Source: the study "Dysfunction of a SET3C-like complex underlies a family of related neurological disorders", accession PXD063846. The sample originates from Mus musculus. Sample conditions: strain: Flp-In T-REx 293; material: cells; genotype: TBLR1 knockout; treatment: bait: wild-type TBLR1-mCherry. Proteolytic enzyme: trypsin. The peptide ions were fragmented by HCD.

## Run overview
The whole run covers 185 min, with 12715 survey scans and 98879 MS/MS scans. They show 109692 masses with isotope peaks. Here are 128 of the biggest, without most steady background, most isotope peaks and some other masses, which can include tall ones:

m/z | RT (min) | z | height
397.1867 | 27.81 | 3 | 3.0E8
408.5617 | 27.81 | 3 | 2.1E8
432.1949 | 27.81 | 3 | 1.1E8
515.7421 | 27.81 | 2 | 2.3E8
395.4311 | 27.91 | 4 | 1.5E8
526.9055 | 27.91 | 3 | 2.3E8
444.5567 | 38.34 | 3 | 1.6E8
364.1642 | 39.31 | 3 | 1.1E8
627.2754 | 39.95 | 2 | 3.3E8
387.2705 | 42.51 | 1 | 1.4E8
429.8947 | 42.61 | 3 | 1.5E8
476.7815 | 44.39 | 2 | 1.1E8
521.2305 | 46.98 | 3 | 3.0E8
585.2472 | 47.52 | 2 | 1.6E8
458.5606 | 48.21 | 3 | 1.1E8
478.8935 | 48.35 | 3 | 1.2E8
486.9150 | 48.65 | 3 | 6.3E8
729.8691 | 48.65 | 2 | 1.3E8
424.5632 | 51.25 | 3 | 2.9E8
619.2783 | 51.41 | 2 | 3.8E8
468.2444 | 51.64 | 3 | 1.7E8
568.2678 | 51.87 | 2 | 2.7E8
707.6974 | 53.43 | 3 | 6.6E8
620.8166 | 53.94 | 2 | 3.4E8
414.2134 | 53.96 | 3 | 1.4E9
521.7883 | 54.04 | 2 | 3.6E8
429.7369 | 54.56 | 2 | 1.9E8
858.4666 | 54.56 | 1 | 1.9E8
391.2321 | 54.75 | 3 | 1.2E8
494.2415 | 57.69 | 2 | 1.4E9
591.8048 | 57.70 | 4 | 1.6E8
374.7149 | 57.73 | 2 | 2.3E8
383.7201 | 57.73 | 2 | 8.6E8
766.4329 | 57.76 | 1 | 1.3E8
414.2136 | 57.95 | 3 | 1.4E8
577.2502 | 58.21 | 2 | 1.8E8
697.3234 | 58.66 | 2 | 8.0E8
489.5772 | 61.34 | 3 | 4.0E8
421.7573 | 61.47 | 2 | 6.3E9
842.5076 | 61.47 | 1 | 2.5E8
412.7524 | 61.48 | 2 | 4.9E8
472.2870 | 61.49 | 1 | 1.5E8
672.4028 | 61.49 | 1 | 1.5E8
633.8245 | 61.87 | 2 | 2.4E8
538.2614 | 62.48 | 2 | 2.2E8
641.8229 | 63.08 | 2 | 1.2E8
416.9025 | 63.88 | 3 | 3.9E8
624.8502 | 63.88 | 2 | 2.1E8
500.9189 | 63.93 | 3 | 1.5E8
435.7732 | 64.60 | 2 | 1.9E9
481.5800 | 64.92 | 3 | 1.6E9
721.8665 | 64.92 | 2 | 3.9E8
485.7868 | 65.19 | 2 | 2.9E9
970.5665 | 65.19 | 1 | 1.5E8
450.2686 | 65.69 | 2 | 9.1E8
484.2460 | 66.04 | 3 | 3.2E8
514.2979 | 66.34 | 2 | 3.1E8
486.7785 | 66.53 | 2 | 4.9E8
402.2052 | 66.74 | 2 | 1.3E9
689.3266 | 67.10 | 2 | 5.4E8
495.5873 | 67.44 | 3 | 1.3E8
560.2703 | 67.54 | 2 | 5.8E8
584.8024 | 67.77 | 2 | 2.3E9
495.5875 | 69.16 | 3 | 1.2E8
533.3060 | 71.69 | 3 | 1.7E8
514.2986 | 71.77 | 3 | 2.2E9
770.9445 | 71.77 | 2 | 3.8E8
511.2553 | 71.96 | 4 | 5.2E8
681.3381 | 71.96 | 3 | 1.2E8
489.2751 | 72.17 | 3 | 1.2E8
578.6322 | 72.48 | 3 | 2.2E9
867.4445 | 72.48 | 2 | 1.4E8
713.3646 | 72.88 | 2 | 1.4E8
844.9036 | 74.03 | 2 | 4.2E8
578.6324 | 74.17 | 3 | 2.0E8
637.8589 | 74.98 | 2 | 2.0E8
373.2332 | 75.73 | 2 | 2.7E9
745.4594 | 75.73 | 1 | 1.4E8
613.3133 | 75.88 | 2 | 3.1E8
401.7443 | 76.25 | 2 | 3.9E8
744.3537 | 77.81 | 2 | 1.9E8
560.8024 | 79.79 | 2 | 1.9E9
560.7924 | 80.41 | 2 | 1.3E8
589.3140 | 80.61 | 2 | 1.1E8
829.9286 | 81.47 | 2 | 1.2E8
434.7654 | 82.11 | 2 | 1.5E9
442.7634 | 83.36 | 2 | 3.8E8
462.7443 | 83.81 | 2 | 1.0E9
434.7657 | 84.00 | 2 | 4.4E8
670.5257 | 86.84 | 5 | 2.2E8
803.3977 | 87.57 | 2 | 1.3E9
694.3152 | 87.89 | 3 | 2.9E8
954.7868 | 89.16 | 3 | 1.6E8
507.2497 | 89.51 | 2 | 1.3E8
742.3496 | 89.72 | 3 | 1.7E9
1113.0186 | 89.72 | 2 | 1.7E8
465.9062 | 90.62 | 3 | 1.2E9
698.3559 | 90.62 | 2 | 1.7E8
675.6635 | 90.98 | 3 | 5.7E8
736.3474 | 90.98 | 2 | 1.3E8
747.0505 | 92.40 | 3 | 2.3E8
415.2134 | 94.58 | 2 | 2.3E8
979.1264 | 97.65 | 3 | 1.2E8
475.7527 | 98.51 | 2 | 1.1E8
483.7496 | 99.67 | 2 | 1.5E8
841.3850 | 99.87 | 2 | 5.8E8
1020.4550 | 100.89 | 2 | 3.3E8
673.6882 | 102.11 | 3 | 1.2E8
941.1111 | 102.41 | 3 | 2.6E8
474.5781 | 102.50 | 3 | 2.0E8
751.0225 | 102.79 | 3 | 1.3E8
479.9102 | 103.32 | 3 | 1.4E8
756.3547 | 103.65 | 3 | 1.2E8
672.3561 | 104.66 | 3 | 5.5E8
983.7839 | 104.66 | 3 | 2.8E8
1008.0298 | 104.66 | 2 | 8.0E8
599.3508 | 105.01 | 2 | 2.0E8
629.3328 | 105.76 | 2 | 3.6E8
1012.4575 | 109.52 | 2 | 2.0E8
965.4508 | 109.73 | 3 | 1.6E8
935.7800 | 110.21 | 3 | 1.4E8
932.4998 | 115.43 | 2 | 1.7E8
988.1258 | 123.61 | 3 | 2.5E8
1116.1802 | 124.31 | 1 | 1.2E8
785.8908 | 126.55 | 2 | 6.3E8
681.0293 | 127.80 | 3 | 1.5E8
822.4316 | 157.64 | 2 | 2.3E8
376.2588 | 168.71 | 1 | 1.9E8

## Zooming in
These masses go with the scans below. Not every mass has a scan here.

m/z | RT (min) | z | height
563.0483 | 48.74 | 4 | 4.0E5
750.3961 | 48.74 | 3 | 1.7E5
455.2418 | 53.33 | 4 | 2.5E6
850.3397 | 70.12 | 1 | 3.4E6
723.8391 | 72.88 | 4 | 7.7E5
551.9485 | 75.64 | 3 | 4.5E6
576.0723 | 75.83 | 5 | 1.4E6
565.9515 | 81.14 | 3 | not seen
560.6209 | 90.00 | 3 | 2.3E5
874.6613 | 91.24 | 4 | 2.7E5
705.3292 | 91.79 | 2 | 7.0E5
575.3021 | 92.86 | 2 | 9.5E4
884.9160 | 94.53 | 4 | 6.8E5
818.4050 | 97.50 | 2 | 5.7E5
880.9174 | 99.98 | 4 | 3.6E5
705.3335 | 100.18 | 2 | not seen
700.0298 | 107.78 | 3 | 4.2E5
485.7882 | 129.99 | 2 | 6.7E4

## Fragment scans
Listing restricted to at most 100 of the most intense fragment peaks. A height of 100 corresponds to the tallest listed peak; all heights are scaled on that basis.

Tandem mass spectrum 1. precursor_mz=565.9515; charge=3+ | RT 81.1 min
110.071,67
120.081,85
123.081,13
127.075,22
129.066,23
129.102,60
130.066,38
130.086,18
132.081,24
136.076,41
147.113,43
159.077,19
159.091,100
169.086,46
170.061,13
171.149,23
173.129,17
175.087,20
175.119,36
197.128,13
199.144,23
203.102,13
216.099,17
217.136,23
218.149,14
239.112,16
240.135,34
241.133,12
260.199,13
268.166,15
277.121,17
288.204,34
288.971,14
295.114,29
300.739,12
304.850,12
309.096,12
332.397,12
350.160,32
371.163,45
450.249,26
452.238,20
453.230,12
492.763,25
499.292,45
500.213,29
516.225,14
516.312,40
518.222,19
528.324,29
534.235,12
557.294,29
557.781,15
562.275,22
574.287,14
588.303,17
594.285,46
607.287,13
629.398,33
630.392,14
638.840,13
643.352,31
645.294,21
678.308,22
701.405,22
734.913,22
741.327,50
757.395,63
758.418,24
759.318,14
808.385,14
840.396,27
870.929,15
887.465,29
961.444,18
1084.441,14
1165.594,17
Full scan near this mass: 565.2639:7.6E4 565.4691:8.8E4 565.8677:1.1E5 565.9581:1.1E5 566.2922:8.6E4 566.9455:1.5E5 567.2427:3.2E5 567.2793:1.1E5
Ion assignments: y_1 +K at 147.113, y_5 at 528.324, y_6 +D at 643.352, y_7 +N at 757.395, b_2 +(+26.02)-HW at 350.160, b_4 +PF at 594.285, b_5 +M(+15.99) at 741.327, b_5^2 at 371.163, b_6 +V at 840.396, y_1-18 at 129.102, y_1-17 at 130.086, Imm-H at 110.071, Imm-F at 120.081, Imm-W at 159.091
Candidate peptides:
1. (+26.02)-HWPFM(+15.99)VVNDAGRPK (confidence 0.85)
2. another sequence or form (confidence 0.15)

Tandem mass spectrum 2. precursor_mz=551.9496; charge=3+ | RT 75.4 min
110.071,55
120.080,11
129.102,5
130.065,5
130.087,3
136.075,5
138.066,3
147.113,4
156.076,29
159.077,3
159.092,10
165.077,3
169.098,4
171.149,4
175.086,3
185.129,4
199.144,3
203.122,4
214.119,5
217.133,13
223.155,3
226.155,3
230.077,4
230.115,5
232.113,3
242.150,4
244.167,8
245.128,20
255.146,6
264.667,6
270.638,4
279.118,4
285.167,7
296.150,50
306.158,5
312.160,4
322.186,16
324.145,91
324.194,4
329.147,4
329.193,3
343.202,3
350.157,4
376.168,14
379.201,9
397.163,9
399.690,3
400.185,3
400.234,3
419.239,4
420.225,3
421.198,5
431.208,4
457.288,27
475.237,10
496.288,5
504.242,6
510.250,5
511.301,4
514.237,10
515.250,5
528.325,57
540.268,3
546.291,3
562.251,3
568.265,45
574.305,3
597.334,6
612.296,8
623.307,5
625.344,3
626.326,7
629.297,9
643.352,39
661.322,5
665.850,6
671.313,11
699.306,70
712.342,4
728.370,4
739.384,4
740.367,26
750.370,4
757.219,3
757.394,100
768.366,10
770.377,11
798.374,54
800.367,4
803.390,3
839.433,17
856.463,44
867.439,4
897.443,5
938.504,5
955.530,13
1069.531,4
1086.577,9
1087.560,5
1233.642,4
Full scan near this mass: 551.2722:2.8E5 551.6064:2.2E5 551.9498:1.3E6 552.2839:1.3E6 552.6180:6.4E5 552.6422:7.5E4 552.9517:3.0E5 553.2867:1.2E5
Compared with scan 1, the neutral mass is about 42.01 Da lighter. Recurring here: that scan's y_1, y_5, y_6 and y_7. Shifted by that mass, divided by the ion's charge: scan 1's b_5 to 699.306, b_5^2 to 350.157, b_6 to 798.374.
Ion assignments: y_1 +K at 147.113, y_2 +P at 244.167, y_4 +GR at 457.288, y_5 +A at 528.325, y_5^2 at 264.667, y_6 +D at 643.352, y_7 +N at 757.394, y_7^2 at 379.201, y_8 +V at 856.463, y_9 +V at 955.530, y_10 +M at 1086.577, y_11 +F at 1233.642, y_12^2 +P at 665.850, b_2 +HW at 324.145, b_3 +P at 421.198, b_4 +F at 568.265, b_5 +M at 699.306, b_5^2 at 350.157, b_6 +V at 798.374, b_6^2 at 399.690, b_7 +V at 897.443, y_1-18 at 129.102, y_1-17 at 130.087, y_2-18 at 226.155, y_5-17 at 511.301, y_6-18 at 625.344, y_6-17 at 626.326, y_7-18 at 739.384, y_7-17 at 740.367, y_8-17 at 839.433, y_8-17^2 at 420.225, y_9-17 at 938.504, y_13-17^2 at 750.370, a_2 at 296.150, a_4 at 540.268, a_5 at 671.313, a_6 at 770.377, internal VV-28 at 171.149, internal VV at 199.144, internal VN at 214.119, internal PF-28 at 217.133, internal ND at 230.077, internal PF at 245.128, internal FM at 279.118, internal AGR at 285.167, internal VND at 329.147, internal PFM at 376.168, internal VNDA at 400.185, internal WPF at 431.208, internal PFMV at 475.237, internal WPFM at 562.251, internal PFMVV at 574.305, Imm-H at 110.071, Imm-F at 120.080, Imm-W at 159.092
Candidate peptides:
1. HWPFMVVNDAGRPK (confidence 0.99)

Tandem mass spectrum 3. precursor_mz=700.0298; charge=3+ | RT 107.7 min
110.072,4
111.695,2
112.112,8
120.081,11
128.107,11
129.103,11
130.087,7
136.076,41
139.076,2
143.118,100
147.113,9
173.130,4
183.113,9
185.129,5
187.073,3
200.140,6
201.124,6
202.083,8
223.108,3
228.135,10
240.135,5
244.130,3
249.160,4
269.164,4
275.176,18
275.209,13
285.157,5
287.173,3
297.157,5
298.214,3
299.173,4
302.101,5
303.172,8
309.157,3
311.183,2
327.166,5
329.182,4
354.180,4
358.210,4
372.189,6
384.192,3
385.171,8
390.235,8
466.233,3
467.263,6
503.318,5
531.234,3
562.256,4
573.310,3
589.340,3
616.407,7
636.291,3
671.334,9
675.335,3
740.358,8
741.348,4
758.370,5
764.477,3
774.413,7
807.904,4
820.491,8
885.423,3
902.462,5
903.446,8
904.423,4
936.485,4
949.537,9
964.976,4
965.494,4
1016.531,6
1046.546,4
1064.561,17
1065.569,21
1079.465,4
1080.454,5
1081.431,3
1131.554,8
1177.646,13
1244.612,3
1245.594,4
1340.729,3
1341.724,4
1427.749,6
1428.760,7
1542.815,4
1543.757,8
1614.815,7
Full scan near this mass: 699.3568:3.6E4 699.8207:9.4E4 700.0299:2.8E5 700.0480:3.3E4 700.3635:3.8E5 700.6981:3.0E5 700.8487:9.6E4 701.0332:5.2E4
Ion assignments: y_1 +K at 147.113, y_2 +K at 275.209, y_3 +D at 390.235, y_4 +L at 503.318, y_5 +L at 616.407, y_7 +GF at 820.491, y_8 +E at 949.537, y_9 +D at 1064.561, y_10 +L at 1177.646, y_11 +Y at 1340.729, y_12 +S at 1427.749, b_2 +(+57.02)-LG at 228.135, b_3 +G at 285.157, b_4 +S at 372.189, b_7 +LAD at 671.334, b_8 +S at 758.370, y_1-18 at 129.103, y_1-17 at 130.087, y_9-18 at 1046.546, b_4-18 at 354.180, b_5-18 at 467.263, b_8-18 at 740.358, a_1 at 143.118, a_2 at 200.140, internal SL-28 at 173.130, internal SL-18 at 183.113, internal LA at 185.129, internal AD at 187.073, internal SL at 201.124, internal GGS at 202.083, internal DK at 244.130, internal DEG at 302.101, internal GSLA at 329.182, Imm-F at 120.081, Imm-Y at 136.076, y_9 M+1 at 1065.569, y_11 M+1 at 1341.724, y_12 M+1 at 1428.760
Candidate peptides:
1. (+57.02)-LGGSLADSYLDEGFLLDKK (confidence 0.75)
2. another sequence or form (confidence 0.25)

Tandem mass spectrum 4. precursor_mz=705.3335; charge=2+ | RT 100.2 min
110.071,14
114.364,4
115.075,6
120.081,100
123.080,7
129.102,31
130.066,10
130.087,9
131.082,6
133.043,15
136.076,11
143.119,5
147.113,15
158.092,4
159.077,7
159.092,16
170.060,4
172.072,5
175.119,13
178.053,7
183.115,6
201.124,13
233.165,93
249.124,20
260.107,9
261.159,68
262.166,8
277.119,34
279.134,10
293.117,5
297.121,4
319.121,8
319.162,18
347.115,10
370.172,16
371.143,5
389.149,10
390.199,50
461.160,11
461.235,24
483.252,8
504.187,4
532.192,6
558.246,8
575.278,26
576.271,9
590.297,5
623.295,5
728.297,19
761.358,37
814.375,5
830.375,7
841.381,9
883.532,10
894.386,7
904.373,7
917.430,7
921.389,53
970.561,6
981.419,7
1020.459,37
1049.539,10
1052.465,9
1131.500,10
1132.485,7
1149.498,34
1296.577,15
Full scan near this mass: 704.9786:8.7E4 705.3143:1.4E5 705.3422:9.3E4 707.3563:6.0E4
Ion assignments: y_1 +K at 147.113, y_3 +GD at 319.162, y_5 +AA at 461.235, y_6 +N at 575.278, y_7 +W at 761.358, y_8 +C(+57.02) at 921.389, y_10 +EV at 1149.498, y_11 +F at 1296.577, b_2 +IF at 261.159, b_3 +E at 390.199, b_8 at 1020.459, y_1-18 at 129.102, y_1-17 at 130.087, y_6-17 at 558.246, y_6-18^2 at 279.134, b_10-17 at 1131.500, a_2 at 233.165, internal FE-28 at 249.124, internal VC(+57.02) at 260.107, internal FE at 277.119, internal C(+57.02)W-28 at 319.121, internal C(+57.02)W at 347.115, internal EVC(+57.02) at 389.149, internal C(+57.02)WN at 461.160, Imm-F at 120.081, Imm-C(cam) at 133.043, Imm-W at 159.092
Candidate peptides:
1. IFEVC(+57.02)WNAAGDK (confidence 0.90)

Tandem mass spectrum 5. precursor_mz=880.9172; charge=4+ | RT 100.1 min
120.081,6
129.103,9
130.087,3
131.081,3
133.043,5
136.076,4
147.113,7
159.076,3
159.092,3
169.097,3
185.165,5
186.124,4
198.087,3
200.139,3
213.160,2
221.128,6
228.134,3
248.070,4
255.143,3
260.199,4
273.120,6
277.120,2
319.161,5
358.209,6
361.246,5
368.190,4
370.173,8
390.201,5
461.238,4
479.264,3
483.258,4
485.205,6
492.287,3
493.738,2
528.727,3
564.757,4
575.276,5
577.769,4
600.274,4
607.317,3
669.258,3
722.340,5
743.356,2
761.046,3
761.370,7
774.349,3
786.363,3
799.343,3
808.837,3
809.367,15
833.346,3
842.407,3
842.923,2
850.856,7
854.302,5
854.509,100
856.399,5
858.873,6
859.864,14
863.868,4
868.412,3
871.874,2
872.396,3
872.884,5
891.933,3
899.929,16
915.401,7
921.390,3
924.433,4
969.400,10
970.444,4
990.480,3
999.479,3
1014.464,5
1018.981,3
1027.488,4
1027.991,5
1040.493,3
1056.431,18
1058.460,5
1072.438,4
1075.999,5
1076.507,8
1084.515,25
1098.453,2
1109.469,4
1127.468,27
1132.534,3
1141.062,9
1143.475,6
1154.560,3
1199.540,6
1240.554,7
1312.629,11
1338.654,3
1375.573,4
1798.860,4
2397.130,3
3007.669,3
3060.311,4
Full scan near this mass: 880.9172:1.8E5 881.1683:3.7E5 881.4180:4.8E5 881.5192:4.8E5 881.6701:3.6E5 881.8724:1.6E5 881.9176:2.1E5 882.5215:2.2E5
Ion assignments: y_1 +K at 147.113, y_2 +L at 260.199, y_3 +T at 361.246, y_4 +M at 492.287, y_5 +D at 607.317, y_6 +D at 722.340, y_7 +S at 809.367, y_8 +C(+57.02) at 969.400, y_8^2 at 485.205, y_9 +S at 1056.431, y_9^2 at 528.727, y_10 +A at 1127.468, y_11 +L at 1240.554, b_7 at 786.363, b_8 +E at 915.401, b_9 +V at 1014.464, b_10^2 +N at 564.757, b_11 +A at 1199.540, b_11^2 at 600.274, b_12 +I at 1312.629, b_14^2 +K(+57.02)W at 842.407, b_15 +D at 1798.860, b_15^2 at 899.929, b_18^2 +PTG at 1027.488, b_19^2 +N at 1084.515, b_20^2 +L at 1141.062, b_20^3 at 761.046, y_1-18 at 129.103, y_1-17 at 130.087, y_10-18 at 1109.469, b_17-17^2 at 990.480, b_18-17^2 at 1018.981, b_19-17^2 at 1075.999, b_20-17^2 at 1132.534, a_2 at 221.128, internal TG-28 at 131.081, internal TG at 159.076, internal NL-28 at 200.139, internal NL at 228.134, internal SC(+57.02) at 248.070, internal TGN at 273.120, internal PTGN at 370.173, internal PTGNL at 483.258, Imm-F at 120.081, Imm-C(cam) at 133.043, Imm-W at 159.092, b_18^2 M+1 at 1027.991, b_19-17^2 M+1 at 1076.507
Candidate peptides:
1. TFQGHTNEVNAIK(+57.02)WDPTGNLLASC(+57.02)SDDMTLK (confidence 0.60)
2. TFQGHTNEVNAIKWD(+57.02)PTGNLLASC(+57.02)SDDMTLK (confidence 0.10)
3. another sequence or form (confidence 0.30)

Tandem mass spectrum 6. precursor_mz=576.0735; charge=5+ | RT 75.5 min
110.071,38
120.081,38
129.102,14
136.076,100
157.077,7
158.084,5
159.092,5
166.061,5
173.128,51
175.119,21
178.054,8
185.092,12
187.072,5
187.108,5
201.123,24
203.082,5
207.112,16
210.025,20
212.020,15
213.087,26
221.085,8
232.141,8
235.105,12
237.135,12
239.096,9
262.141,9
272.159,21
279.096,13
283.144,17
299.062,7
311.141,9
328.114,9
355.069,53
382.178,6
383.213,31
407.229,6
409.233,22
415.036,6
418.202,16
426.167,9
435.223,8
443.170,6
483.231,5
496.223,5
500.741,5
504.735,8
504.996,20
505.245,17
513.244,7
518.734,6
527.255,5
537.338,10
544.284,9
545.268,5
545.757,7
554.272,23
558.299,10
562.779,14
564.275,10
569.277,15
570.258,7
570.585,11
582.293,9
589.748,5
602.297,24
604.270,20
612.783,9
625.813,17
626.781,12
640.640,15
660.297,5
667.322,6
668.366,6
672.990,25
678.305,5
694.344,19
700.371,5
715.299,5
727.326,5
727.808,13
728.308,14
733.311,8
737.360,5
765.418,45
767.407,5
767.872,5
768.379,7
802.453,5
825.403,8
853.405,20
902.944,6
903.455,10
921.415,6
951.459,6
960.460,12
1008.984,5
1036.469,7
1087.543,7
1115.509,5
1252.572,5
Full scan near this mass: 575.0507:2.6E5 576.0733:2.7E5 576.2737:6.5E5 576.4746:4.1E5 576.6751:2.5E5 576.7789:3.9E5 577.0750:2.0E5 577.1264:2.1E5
Ion assignments: y_1 +R at 175.119, y_3 +PH at 409.233, y_5 +MK at 668.366, y_6 +P at 765.418, y_6^2 at 383.213, y_10^2 at 544.284, y_11^2 +Y at 625.813, y_12^2 +H at 694.344, y_13^2 +F at 767.872, y_15^2 +GN at 853.405, y_15^3 at 569.277, y_16^2 +V at 902.944, y_16^3 at 602.297, y_17^2 +D at 960.460, y_17^3 at 640.640, y_18^2 +P at 1008.984, y_18^3 at 672.990, b_2 +TV at 201.123, b_3 +A at 272.159, b_4 +Y at 435.223, b_5 +F at 582.293, y_17-18^2 at 951.459, b_5-18 at 564.275, a_2 at 173.128, a_4 at 407.229, internal DP-28 at 185.092, internal AY-28 at 207.112, internal DP at 213.087, internal AY at 235.105, internal YD at 279.096, internal YF-28 at 283.144, internal YF at 311.141, internal DPD at 328.114, internal AYF at 382.178, internal FYD at 426.167, Imm-H at 110.071, Imm-F at 120.081, Imm-Y at 136.076, y_13^2 M+1 at 768.379
Candidate peptides:
1. TVAYFYDPDVGNFHYGAGHPMKPHR (confidence 0.99)

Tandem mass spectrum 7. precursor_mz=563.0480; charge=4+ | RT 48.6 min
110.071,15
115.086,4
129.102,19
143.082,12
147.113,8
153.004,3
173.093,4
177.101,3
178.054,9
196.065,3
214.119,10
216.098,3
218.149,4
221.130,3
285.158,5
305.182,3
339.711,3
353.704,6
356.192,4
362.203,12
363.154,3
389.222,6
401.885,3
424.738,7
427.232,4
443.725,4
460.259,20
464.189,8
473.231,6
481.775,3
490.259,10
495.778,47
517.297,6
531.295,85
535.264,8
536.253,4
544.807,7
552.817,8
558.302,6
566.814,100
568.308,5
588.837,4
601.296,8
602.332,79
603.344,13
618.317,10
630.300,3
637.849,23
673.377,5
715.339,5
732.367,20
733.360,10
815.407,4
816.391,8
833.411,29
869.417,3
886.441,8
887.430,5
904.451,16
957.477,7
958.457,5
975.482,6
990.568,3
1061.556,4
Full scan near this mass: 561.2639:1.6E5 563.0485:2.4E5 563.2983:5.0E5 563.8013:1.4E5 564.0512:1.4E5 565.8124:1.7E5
Ion assignments: y_1 +K at 147.113, y_2 +A at 218.149, y_3 +S at 305.182, y_4 +G at 362.203, y_5 +Q at 490.259, y_6 +Q at 618.317, y_7 +N at 732.367, y_8 +T at 833.411, y_9 +A at 904.451, y_10 +A at 975.482, b_6^2 at 353.704, b_7^2 +A at 389.222, b_8^2 +A at 424.738, b_9^2 +A at 460.259, b_10^2 +A at 495.778, b_11^2 +A at 531.295, b_12^2 +A at 566.814, b_13^2 +A at 602.332, b_13^3 at 401.885, b_14^2 +A at 637.849, b_15^2 +A at 673.377, y_1-18 at 129.102, y_4-17^2 at 173.093, y_5-17 at 473.231, y_6-17 at 601.296, y_7-17 at 715.339, y_8-18 at 815.407, y_8-17 at 816.391, y_9-18 at 886.441, y_9-17 at 887.430, y_9-18^2 at 443.725, y_10-18 at 957.477, y_10-17 at 958.457, b_12-17^2 at 558.302, internal AA-28 at 115.086, internal AA at 143.082, internal AAA at 214.119, internal TN at 216.098, internal AAAA at 285.158, Imm-H at 110.071
Candidate peptides:
1. KLAQQHAAAAAAAAAATNQQGSAK (confidence 0.99)

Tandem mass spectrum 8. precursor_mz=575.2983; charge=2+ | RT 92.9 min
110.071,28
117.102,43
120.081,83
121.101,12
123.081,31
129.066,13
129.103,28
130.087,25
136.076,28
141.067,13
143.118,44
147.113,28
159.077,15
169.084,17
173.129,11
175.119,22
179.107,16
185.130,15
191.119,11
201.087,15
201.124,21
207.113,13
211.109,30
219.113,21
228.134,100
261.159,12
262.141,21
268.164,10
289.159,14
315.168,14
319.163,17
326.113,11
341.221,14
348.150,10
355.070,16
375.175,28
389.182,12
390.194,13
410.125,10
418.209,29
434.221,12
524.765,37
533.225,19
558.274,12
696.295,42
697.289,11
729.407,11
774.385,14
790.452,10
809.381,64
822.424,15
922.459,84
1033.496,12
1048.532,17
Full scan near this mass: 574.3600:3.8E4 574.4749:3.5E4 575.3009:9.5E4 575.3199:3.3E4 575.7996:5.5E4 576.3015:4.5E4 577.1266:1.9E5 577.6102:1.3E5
Ion assignments: y_1 +R at 175.119, y_2 +N at 289.159, y_3 +E at 418.209, y_4 +D at 533.225, y_5 +Y at 696.295, y_6 +I at 809.381, y_7 +I at 922.459, b_2 +VQ at 228.134, b_3 +I at 341.221, y_8-17 at 1033.496, b_2-17 at 211.109, Imm-Y at 136.076
Candidate peptides:
1. VQIIYDENR (confidence 0.99)

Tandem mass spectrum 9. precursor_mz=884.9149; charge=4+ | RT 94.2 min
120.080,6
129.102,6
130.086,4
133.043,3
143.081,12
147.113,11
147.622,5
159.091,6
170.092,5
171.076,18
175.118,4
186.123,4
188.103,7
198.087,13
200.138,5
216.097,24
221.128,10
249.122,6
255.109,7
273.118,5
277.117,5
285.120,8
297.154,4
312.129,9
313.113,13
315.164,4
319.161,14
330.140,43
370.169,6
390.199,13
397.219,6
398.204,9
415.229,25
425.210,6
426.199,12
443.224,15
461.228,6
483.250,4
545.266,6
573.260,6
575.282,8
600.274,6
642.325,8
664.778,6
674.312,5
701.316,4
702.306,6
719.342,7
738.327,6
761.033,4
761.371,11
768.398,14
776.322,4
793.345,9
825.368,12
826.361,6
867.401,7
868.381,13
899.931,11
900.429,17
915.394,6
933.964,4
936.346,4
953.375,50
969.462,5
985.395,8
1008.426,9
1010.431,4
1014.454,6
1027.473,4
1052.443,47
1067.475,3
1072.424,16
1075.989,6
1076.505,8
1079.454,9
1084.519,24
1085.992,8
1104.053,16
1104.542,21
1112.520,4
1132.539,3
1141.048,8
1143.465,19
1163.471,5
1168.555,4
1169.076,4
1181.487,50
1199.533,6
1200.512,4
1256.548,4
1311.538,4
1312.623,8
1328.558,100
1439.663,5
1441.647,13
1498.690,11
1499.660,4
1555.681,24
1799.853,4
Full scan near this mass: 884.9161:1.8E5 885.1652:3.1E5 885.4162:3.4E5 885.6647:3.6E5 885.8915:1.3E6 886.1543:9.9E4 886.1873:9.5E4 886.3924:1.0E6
Ion assignments: y_1 +K at 147.113, y_6 at 738.327, y_7 +S at 825.368, y_8 +C(+57.02) at 985.395, y_9 +S at 1072.424, y_10 +A at 1143.465, y_11 +L at 1256.548, b_2 +TF at 249.122, b_8 at 915.394, b_9 +V at 1014.454, b_11 +NA at 1199.533, b_11^2 at 600.274, b_12 +I at 1312.623, b_15^2 +K(+57.02)WD at 899.931, b_18^2 +PTG at 1027.473, b_19^2 +N at 1084.519, b_20^2 +L at 1141.048, b_20^3 at 761.033, y_1-18 at 129.102, y_1-17 at 130.086, y_9-64 at 1008.426, b_19-17^2 at 1075.989, b_20-17^2 at 1132.539, a_2 at 221.128, Imm-F at 120.080, Imm-C(cam) at 133.043, Imm-W at 159.091, b_15^2 M+1 at 900.429
Candidate peptides:
1. TFQGHTNEVNAIK(+57.02)WDPTGNLLASC(+57.02)SDDM(+15.99)TLK (confidence 0.55)
2. TFQGHTNEVNAIKWD(+57.02)PTGNLLASC(+57.02)SDDM(+15.99)TLK (confidence 0.20)
3. another sequence or form (confidence 0.25)

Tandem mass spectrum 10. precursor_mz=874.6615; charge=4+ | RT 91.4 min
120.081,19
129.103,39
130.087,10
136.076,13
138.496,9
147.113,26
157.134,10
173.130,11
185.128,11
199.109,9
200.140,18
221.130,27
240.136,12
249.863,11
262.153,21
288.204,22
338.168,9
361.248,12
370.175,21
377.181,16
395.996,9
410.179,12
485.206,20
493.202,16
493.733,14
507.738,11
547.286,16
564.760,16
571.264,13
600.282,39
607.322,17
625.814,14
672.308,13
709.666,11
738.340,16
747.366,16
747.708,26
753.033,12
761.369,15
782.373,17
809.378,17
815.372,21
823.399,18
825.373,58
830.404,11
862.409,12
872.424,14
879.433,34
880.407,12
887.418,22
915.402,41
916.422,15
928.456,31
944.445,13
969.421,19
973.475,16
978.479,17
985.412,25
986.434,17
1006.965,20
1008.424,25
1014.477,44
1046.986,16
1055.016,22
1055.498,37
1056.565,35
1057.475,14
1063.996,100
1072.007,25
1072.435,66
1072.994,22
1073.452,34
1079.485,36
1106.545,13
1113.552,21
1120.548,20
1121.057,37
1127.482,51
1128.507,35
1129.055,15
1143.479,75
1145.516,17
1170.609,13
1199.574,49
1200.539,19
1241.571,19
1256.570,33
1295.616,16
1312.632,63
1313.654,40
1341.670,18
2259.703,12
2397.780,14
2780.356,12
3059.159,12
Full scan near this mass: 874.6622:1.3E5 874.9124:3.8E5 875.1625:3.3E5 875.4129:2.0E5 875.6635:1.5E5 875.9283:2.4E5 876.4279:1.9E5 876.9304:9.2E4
Ion assignments: y_1 +K at 147.113, y_3 +TL at 361.248, y_6 +DDM(+15.99) at 738.340, y_7 +S at 825.373, y_8 +C(+57.02) at 985.412, y_8^2 at 493.202, y_9 +S at 1072.435, y_10 +A at 1143.479, y_11 +L at 1256.570, y_22^2 at 1241.571, b_3 +TFQ at 377.181, b_5 +GH at 571.264, b_6 +T at 672.308, b_8 +NE at 915.402, b_9 +V at 1014.477, b_9^2 at 507.738, b_10 +N at 1128.507, b_10^2 at 564.760, b_11 +A at 1199.574, b_11^2 at 600.282, b_12 +I at 1312.632, b_15^2 +KW(+15.99)D at 879.433, b_17^2 +PT at 978.479, b_18^2 +G at 1006.965, b_19^2 +N at 1063.996, b_19^3 at 709.666, b_20^2 +L at 1120.548, b_20^3 at 747.366, b_29^3 at 1079.485, y_1-18 at 129.103, y_1-17 at 130.087, y_7-64 at 761.369, b_12-17 at 1295.616, b_19-18^2 at 1055.016, b_19-17^2 at 1055.498, a_2 at 221.130, internal AI-28 at 157.134, internal AI at 185.128, internal PT at 199.109, internal PTGN at 370.175, internal GHTN at 410.179, Imm-F at 120.081, b_20^2 M+1 at 1121.057
Candidate peptides:
1. TFQGHTNEVNAIKW(+15.99)DPTGNLLASC(+57.02)SDDM(+15.99)TLK (confidence 0.70)
2. another sequence or form (confidence 0.30)

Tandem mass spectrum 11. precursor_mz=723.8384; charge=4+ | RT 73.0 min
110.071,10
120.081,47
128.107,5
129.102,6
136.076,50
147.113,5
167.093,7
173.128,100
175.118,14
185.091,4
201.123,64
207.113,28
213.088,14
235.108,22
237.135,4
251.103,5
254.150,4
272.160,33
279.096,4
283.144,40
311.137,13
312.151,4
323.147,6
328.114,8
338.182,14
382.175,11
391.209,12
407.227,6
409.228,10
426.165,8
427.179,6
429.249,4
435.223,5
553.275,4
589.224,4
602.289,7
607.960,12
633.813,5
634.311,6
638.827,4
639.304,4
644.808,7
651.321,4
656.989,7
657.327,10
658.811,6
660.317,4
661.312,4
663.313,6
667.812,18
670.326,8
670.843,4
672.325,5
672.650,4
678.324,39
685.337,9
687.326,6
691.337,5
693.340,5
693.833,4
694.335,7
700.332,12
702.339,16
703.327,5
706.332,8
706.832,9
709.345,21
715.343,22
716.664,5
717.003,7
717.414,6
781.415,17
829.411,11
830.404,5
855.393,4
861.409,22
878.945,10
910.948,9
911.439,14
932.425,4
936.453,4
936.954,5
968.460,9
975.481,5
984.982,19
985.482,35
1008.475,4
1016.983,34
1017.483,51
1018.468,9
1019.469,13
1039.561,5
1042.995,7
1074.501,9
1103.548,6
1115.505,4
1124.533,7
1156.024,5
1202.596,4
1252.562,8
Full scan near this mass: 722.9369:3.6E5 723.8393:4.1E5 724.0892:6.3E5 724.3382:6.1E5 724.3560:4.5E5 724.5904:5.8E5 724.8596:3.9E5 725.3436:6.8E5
Relative to scan 6, this peptide measures about 15.99 Da heavier. Recurring here: that scan's b_2, b_3, b_4, y_1 and y_3. Moved by the same mass, divided by the ion's charge: that scan's y_6 to 781.415, y_6^2 to 391.209, y_11^2 to 633.813, y_12^2 to 702.339, y_15^2 to 861.409.
Ion assignments: y_1 +R at 175.118, y_3 +PH at 409.228, y_6 +PM(+15.99)K at 781.415, y_6^2 at 391.209, y_8 +GH at 975.481, y_10 +GA at 1103.548, y_11^2 +Y at 633.813, y_12^2 +H at 702.339, y_15^2 +GNF at 861.409, y_16^2 +V at 910.948, y_17^2 +D at 968.460, y_18^2 +P at 1016.983, y_18^3 at 678.324, y_19^2 +D at 1074.501, y_19^3 at 716.664, y_20^2 +Y at 1156.024, b_2 +TV at 201.123, b_3 +A at 272.160, b_4 +Y at 435.223, y_6-64 at 717.414, y_10-64 at 1039.561, y_12-17^2 at 693.833, y_15-64^2 at 829.411, y_16-64^2 at 878.945, y_17-64^2 at 936.453, y_18-64^2 at 984.982, y_18-17^2 at 1008.475, b_3-18 at 254.150, a_2 at 173.128, a_4 at 407.227, internal DP-28 at 185.091, internal AY-28 at 207.113, internal DP at 213.088, internal AY at 235.108, internal YD-28 at 251.103, internal YD at 279.096, internal YF-28 at 283.144, internal YF at 311.137, internal GAGH at 323.147, internal DPD at 328.114, internal AYF at 382.175, internal FYD at 426.165, internal DPDV at 427.179, Imm-H at 110.071, Imm-F at 120.081, Imm-Y at 136.076, y_11^2 M+1 at 634.311, y_19^3 M+1 at 717.003, y_17-64^2 M+1 at 936.954, y_18-64^2 M+1 at 985.482, y_18^2 M+1 at 1017.483
Candidate peptides:
1. TVAYFYDPDVGNFHYGAGHPM(+15.99)KPHR (confidence 0.99)

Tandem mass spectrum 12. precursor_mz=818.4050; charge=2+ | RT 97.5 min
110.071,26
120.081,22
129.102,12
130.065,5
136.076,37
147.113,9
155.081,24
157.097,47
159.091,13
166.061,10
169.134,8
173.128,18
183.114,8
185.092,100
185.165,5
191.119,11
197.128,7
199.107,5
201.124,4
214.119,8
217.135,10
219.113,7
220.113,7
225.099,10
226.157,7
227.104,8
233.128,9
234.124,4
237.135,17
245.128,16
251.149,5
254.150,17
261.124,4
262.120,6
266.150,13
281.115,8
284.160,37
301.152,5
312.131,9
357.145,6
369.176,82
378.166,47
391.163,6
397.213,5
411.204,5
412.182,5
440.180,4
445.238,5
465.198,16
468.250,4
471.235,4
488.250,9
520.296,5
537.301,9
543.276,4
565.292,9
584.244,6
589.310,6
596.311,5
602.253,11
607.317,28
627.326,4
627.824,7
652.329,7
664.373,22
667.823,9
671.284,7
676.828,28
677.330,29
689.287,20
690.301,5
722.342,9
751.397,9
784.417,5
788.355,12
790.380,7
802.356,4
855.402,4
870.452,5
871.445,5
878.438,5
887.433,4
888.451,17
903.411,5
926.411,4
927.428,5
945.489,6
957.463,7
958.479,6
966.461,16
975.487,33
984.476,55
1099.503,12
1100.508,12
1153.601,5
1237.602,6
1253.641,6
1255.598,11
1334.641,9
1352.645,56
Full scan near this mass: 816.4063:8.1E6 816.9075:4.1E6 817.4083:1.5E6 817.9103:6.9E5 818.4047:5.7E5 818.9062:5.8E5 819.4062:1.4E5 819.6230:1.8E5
Ion assignments: y_2 +FD at 281.115, y_3 +P at 378.166, y_4 +S at 465.198, y_5 +H at 602.253, y_6 +S at 689.287, y_7 +V at 788.355, y_8 +V at 887.433, y_9 +P at 984.476, y_10 +D at 1099.503, y_12 +GV at 1255.598, y_13 +P at 1352.645, y_13^2 at 676.828, b_2 +SP at 185.092, b_3 +V at 284.160, b_6 +PGV at 537.301, b_7 +D at 652.329, y_5-18 at 584.244, y_6-18 at 671.284, y_9-18 at 966.461, y_13-18 at 1334.641, y_13-18^2 at 667.823, b_3-18 at 266.150, b_12-18 at 1153.601, a_2 at 157.097, internal PG at 155.081, internal PV-28 at 169.134, internal PV at 197.128, internal PF-28 at 217.135, internal SH at 225.099, internal PF at 245.128, internal VPG at 254.150, internal SHS at 312.131, internal PGVD at 369.176, internal PVVSHS at 607.317, Imm-H at 110.071, Imm-F at 120.081, y_13^2 M+1 at 677.330, y_10 M+1 at 1100.508
Candidate peptides:
1. SPVPGVDPVVSHSPFD (confidence 0.99)

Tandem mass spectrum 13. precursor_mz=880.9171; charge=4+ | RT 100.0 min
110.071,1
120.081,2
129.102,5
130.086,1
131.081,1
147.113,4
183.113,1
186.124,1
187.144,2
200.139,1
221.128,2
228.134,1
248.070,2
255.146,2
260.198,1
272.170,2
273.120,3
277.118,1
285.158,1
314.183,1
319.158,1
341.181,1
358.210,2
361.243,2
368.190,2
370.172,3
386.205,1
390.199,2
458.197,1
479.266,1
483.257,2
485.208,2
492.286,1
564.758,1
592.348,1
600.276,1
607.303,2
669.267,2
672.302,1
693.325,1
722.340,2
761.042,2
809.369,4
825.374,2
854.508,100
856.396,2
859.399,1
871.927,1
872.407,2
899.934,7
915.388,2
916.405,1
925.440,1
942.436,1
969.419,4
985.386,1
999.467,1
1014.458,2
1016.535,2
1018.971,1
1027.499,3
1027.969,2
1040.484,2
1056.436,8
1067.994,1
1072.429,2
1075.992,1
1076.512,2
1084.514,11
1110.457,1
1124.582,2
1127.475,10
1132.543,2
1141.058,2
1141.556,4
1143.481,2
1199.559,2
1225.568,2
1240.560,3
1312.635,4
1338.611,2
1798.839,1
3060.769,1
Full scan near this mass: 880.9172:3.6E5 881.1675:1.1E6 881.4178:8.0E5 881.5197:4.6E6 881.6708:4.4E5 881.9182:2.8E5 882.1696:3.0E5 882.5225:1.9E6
Ion assignments: y_1 +K at 147.113, y_2 +L at 260.198, y_3 +T at 361.243, y_4 +M at 492.286, y_5 +D at 607.303, y_6 +D at 722.340, y_7 +S at 809.369, y_8 +C(+57.02) at 969.419, y_8^2 at 485.208, y_9 +S at 1056.436, y_10 +A at 1127.475, y_11 +L at 1240.560, b_6 at 672.302, b_8 +NE at 915.388, b_8^2 at 458.197, b_9 +V at 1014.458, b_10^2 +N at 564.758, b_11 +A at 1199.559, b_11^2 at 600.276, b_12 +I at 1312.635, b_15 +K(+57.02)WD at 1798.839, b_15^2 at 899.934, b_18^2 +PTG at 1027.499, b_19^2 +N at 1084.514, b_20^2 +L at 1141.058, b_20^3 at 761.042, y_1-18 at 129.102, y_1-17 at 130.086, y_10-17 at 1110.457, b_18-17^2 at 1018.971, b_19-17^2 at 1075.992, b_20-17^2 at 1132.543, a_2 at 221.128, internal TGN at 273.120, internal VNA at 285.158, internal PTGN at 370.172, internal TGNL at 386.205, internal PTGNL at 483.257, Imm-H at 110.071, Imm-F at 120.081, b_20^2 M+1 at 1141.556
Candidate peptides:
1. TFQGHTNEVNAIK(+57.02)WDPTGNLLASC(+57.02)SDDMTLK (confidence 0.55)
2. TFQGHTNEVNAIKWD(+57.02)PTGNLLASC(+57.02)SDDMTLK (confidence 0.20)
3. another sequence or form (confidence 0.25)

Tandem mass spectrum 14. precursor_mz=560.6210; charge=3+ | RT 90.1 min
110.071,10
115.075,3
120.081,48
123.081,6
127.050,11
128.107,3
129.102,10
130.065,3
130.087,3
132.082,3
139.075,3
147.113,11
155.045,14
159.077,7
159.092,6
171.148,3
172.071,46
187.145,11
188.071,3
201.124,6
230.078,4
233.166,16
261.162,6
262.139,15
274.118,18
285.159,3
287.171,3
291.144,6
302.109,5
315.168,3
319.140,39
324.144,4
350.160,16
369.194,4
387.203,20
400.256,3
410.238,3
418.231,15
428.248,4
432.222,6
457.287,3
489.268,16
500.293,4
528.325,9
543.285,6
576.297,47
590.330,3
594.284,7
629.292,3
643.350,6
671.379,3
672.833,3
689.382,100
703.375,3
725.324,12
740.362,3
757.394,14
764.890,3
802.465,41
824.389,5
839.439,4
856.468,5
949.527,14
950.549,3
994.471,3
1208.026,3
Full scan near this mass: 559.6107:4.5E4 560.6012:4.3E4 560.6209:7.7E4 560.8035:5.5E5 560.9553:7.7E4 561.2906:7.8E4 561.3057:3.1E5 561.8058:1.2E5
Compared with scan 1, the neutral mass is about 15.99 Da lighter. Shared peaks include scan 1's b_2, b_4, y_1, y_5, y_6 and y_7. Shifted by that mass: scan 1's b_5 to 725.324, b_6 to 824.389.
Ion assignments: y_1 +K at 147.113, y_4 +GRP at 457.287, y_5 +A at 528.325, y_6 +D at 643.350, y_7 +N at 757.394, y_8 +V at 856.468, b_2 +(+26.02)-HW at 350.160, b_4 +PF at 594.284, b_5 +M at 725.324, b_6 +V at 824.389, y_1-18 at 129.102, y_1-17 at 130.087, y_7-17 at 740.362, y_8-17 at 839.439, Imm-H at 110.071, Imm-F at 120.081, Imm-W at 159.092
Candidate peptides:
1. (+26.02)-HWPFMVVNDAGRPK (confidence 0.70)
2. another sequence or form (confidence 0.30)

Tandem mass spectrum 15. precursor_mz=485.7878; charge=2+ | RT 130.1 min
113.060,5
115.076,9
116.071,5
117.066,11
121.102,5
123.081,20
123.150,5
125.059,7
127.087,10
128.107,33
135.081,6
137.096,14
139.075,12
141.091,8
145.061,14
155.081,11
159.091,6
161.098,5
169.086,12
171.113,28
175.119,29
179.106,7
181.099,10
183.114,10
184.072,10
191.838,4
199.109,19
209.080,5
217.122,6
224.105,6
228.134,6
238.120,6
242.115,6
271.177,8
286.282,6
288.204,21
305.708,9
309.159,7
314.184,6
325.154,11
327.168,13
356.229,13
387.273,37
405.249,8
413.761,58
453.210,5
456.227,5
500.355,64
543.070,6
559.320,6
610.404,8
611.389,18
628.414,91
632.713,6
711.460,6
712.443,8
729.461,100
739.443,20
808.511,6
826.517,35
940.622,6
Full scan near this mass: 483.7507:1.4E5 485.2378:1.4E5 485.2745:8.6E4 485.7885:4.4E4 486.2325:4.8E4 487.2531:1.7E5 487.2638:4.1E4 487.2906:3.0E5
Ion assignments: y_1 +R at 175.119, y_2 +L at 288.204, y_3 +V at 387.273, y_4 +L at 500.355, y_5 +Q at 628.414, y_6 +T at 729.461, y_7 +P at 826.517, y_7^2 at 413.761, b_2 +SG at 145.061, b_3 +P at 242.115, y_2-17 at 271.177, y_5-17 at 611.389, y_6-18 at 711.460, y_6-17 at 712.443, y_6-18^2 at 356.229, y_7-18 at 808.511, y_7-17^2 at 405.249, b_3-18 at 224.105, b_4-18 at 325.154, b_5-18 at 453.210, a_2 at 117.066, internal GP-28 at 127.087, internal GP at 155.081, internal PT-28 at 171.113, internal PT-18 at 181.099, internal PT at 199.109, internal PTQ-18 at 309.159, internal PTQ at 327.168
Candidate peptides:
1. SGPTQLVLR (confidence 0.99)

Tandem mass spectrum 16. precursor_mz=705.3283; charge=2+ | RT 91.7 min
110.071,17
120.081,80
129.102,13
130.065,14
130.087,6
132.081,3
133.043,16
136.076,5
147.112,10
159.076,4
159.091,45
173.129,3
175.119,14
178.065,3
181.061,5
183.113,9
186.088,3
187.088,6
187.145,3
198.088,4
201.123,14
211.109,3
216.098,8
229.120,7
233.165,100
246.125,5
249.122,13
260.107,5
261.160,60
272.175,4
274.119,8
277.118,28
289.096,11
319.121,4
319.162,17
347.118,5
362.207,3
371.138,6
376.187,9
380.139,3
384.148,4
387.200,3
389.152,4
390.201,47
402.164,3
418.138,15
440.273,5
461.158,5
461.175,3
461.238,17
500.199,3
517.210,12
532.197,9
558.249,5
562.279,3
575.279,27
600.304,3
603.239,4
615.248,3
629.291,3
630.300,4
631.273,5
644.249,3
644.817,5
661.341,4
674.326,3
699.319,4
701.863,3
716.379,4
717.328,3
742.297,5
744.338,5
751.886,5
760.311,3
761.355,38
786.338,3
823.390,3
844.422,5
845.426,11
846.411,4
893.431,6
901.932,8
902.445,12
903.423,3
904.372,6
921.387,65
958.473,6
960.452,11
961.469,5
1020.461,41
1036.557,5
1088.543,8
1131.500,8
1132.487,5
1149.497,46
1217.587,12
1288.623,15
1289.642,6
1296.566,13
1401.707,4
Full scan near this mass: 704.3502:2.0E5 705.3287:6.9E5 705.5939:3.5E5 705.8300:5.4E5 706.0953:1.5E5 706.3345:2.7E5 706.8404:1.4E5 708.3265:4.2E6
Same precursor as scan 4, but 8 min earlier. Recurring here: scan 4's y_1, y_3, y_5, y_6, y_7, y_8, y_10 and y_11.
Ion assignments: y_1 +K at 147.112, y_3 +GD at 319.162, y_5 +AA at 461.238, y_6 +N at 575.279, y_7 +W at 761.355, y_8 +C(+57.02) at 921.387, y_10 +EV at 1149.497, y_11 +F at 1296.566, b_2 +IF at 261.160, b_3 +E at 390.201, b_8 at 1020.461, y_1-18 at 129.102, y_1-17 at 130.087, y_6-17 at 558.249, y_7-17 at 744.338, y_8-17 at 904.372, b_10-17 at 1131.500, a_2 at 233.165, a_3 at 362.207, internal NA at 186.088, internal EV-28 at 201.123, internal EV-18 at 211.109, internal EV at 229.120, internal FE-28 at 249.122, internal VC(+57.02) at 260.107, internal FE at 277.118, internal C(+57.02)W-28 at 319.121, internal C(+57.02)W at 347.118, internal EVC(+57.02)-18 at 371.138, internal FEV at 376.187, internal EVC(+57.02) at 389.152, internal C(+57.02)WN at 461.158, internal C(+57.02)WNA at 532.197, Imm-F at 120.081, Imm-C(cam) at 133.043, Imm-W at 159.091
Candidate peptides:
1. IFEVC(+57.02)WNAAGDK (confidence 0.99)

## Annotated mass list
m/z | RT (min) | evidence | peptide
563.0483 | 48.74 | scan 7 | KLAQQHAAAAAAAAAATNQQGSAK
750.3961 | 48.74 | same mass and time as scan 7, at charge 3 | KLAQQHAAAAAAAAAATNQQGSAK
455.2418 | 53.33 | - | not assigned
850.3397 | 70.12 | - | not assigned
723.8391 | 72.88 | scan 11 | TVAYFYDPDVGNFHYGAGHPM(+15.99)KPHR
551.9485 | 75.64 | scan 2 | HWPFMVVNDAGRPK
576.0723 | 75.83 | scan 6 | TVAYFYDPDVGNFHYGAGHPMKPHR
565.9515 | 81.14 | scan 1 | (+26.02)-HWPFM(+15.99)VVNDAGRPK
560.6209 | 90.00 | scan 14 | (+26.02)-HWPFMVVNDAGRPK (uncertain)
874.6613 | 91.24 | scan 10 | TFQGHTNEVNAIKW(+15.99)DPTGNLLASC(+57.02)SDDM(+15.99)TLK (uncertain)
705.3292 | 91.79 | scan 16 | IFEVC(+57.02)WNAAGDK
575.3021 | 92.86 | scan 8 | VQIIYDENR
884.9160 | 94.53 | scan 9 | TFQGHTNEVNAIK(+57.02)WDPTGNLLASC(+57.02)SDDM(+15.99)TLK (uncertain)
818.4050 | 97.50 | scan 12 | SPVPGVDPVVSHSPFD
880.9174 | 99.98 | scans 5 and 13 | TFQGHTNEVNAIK(+57.02)WDPTGNLLASC(+57.02)SDDMTLK (uncertain)
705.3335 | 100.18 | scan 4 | IFEVC(+57.02)WNAAGDK
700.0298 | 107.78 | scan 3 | (+57.02)-LGGSLADSYLDEGFLLDKK (uncertain)
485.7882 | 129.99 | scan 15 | SGPTQLVLR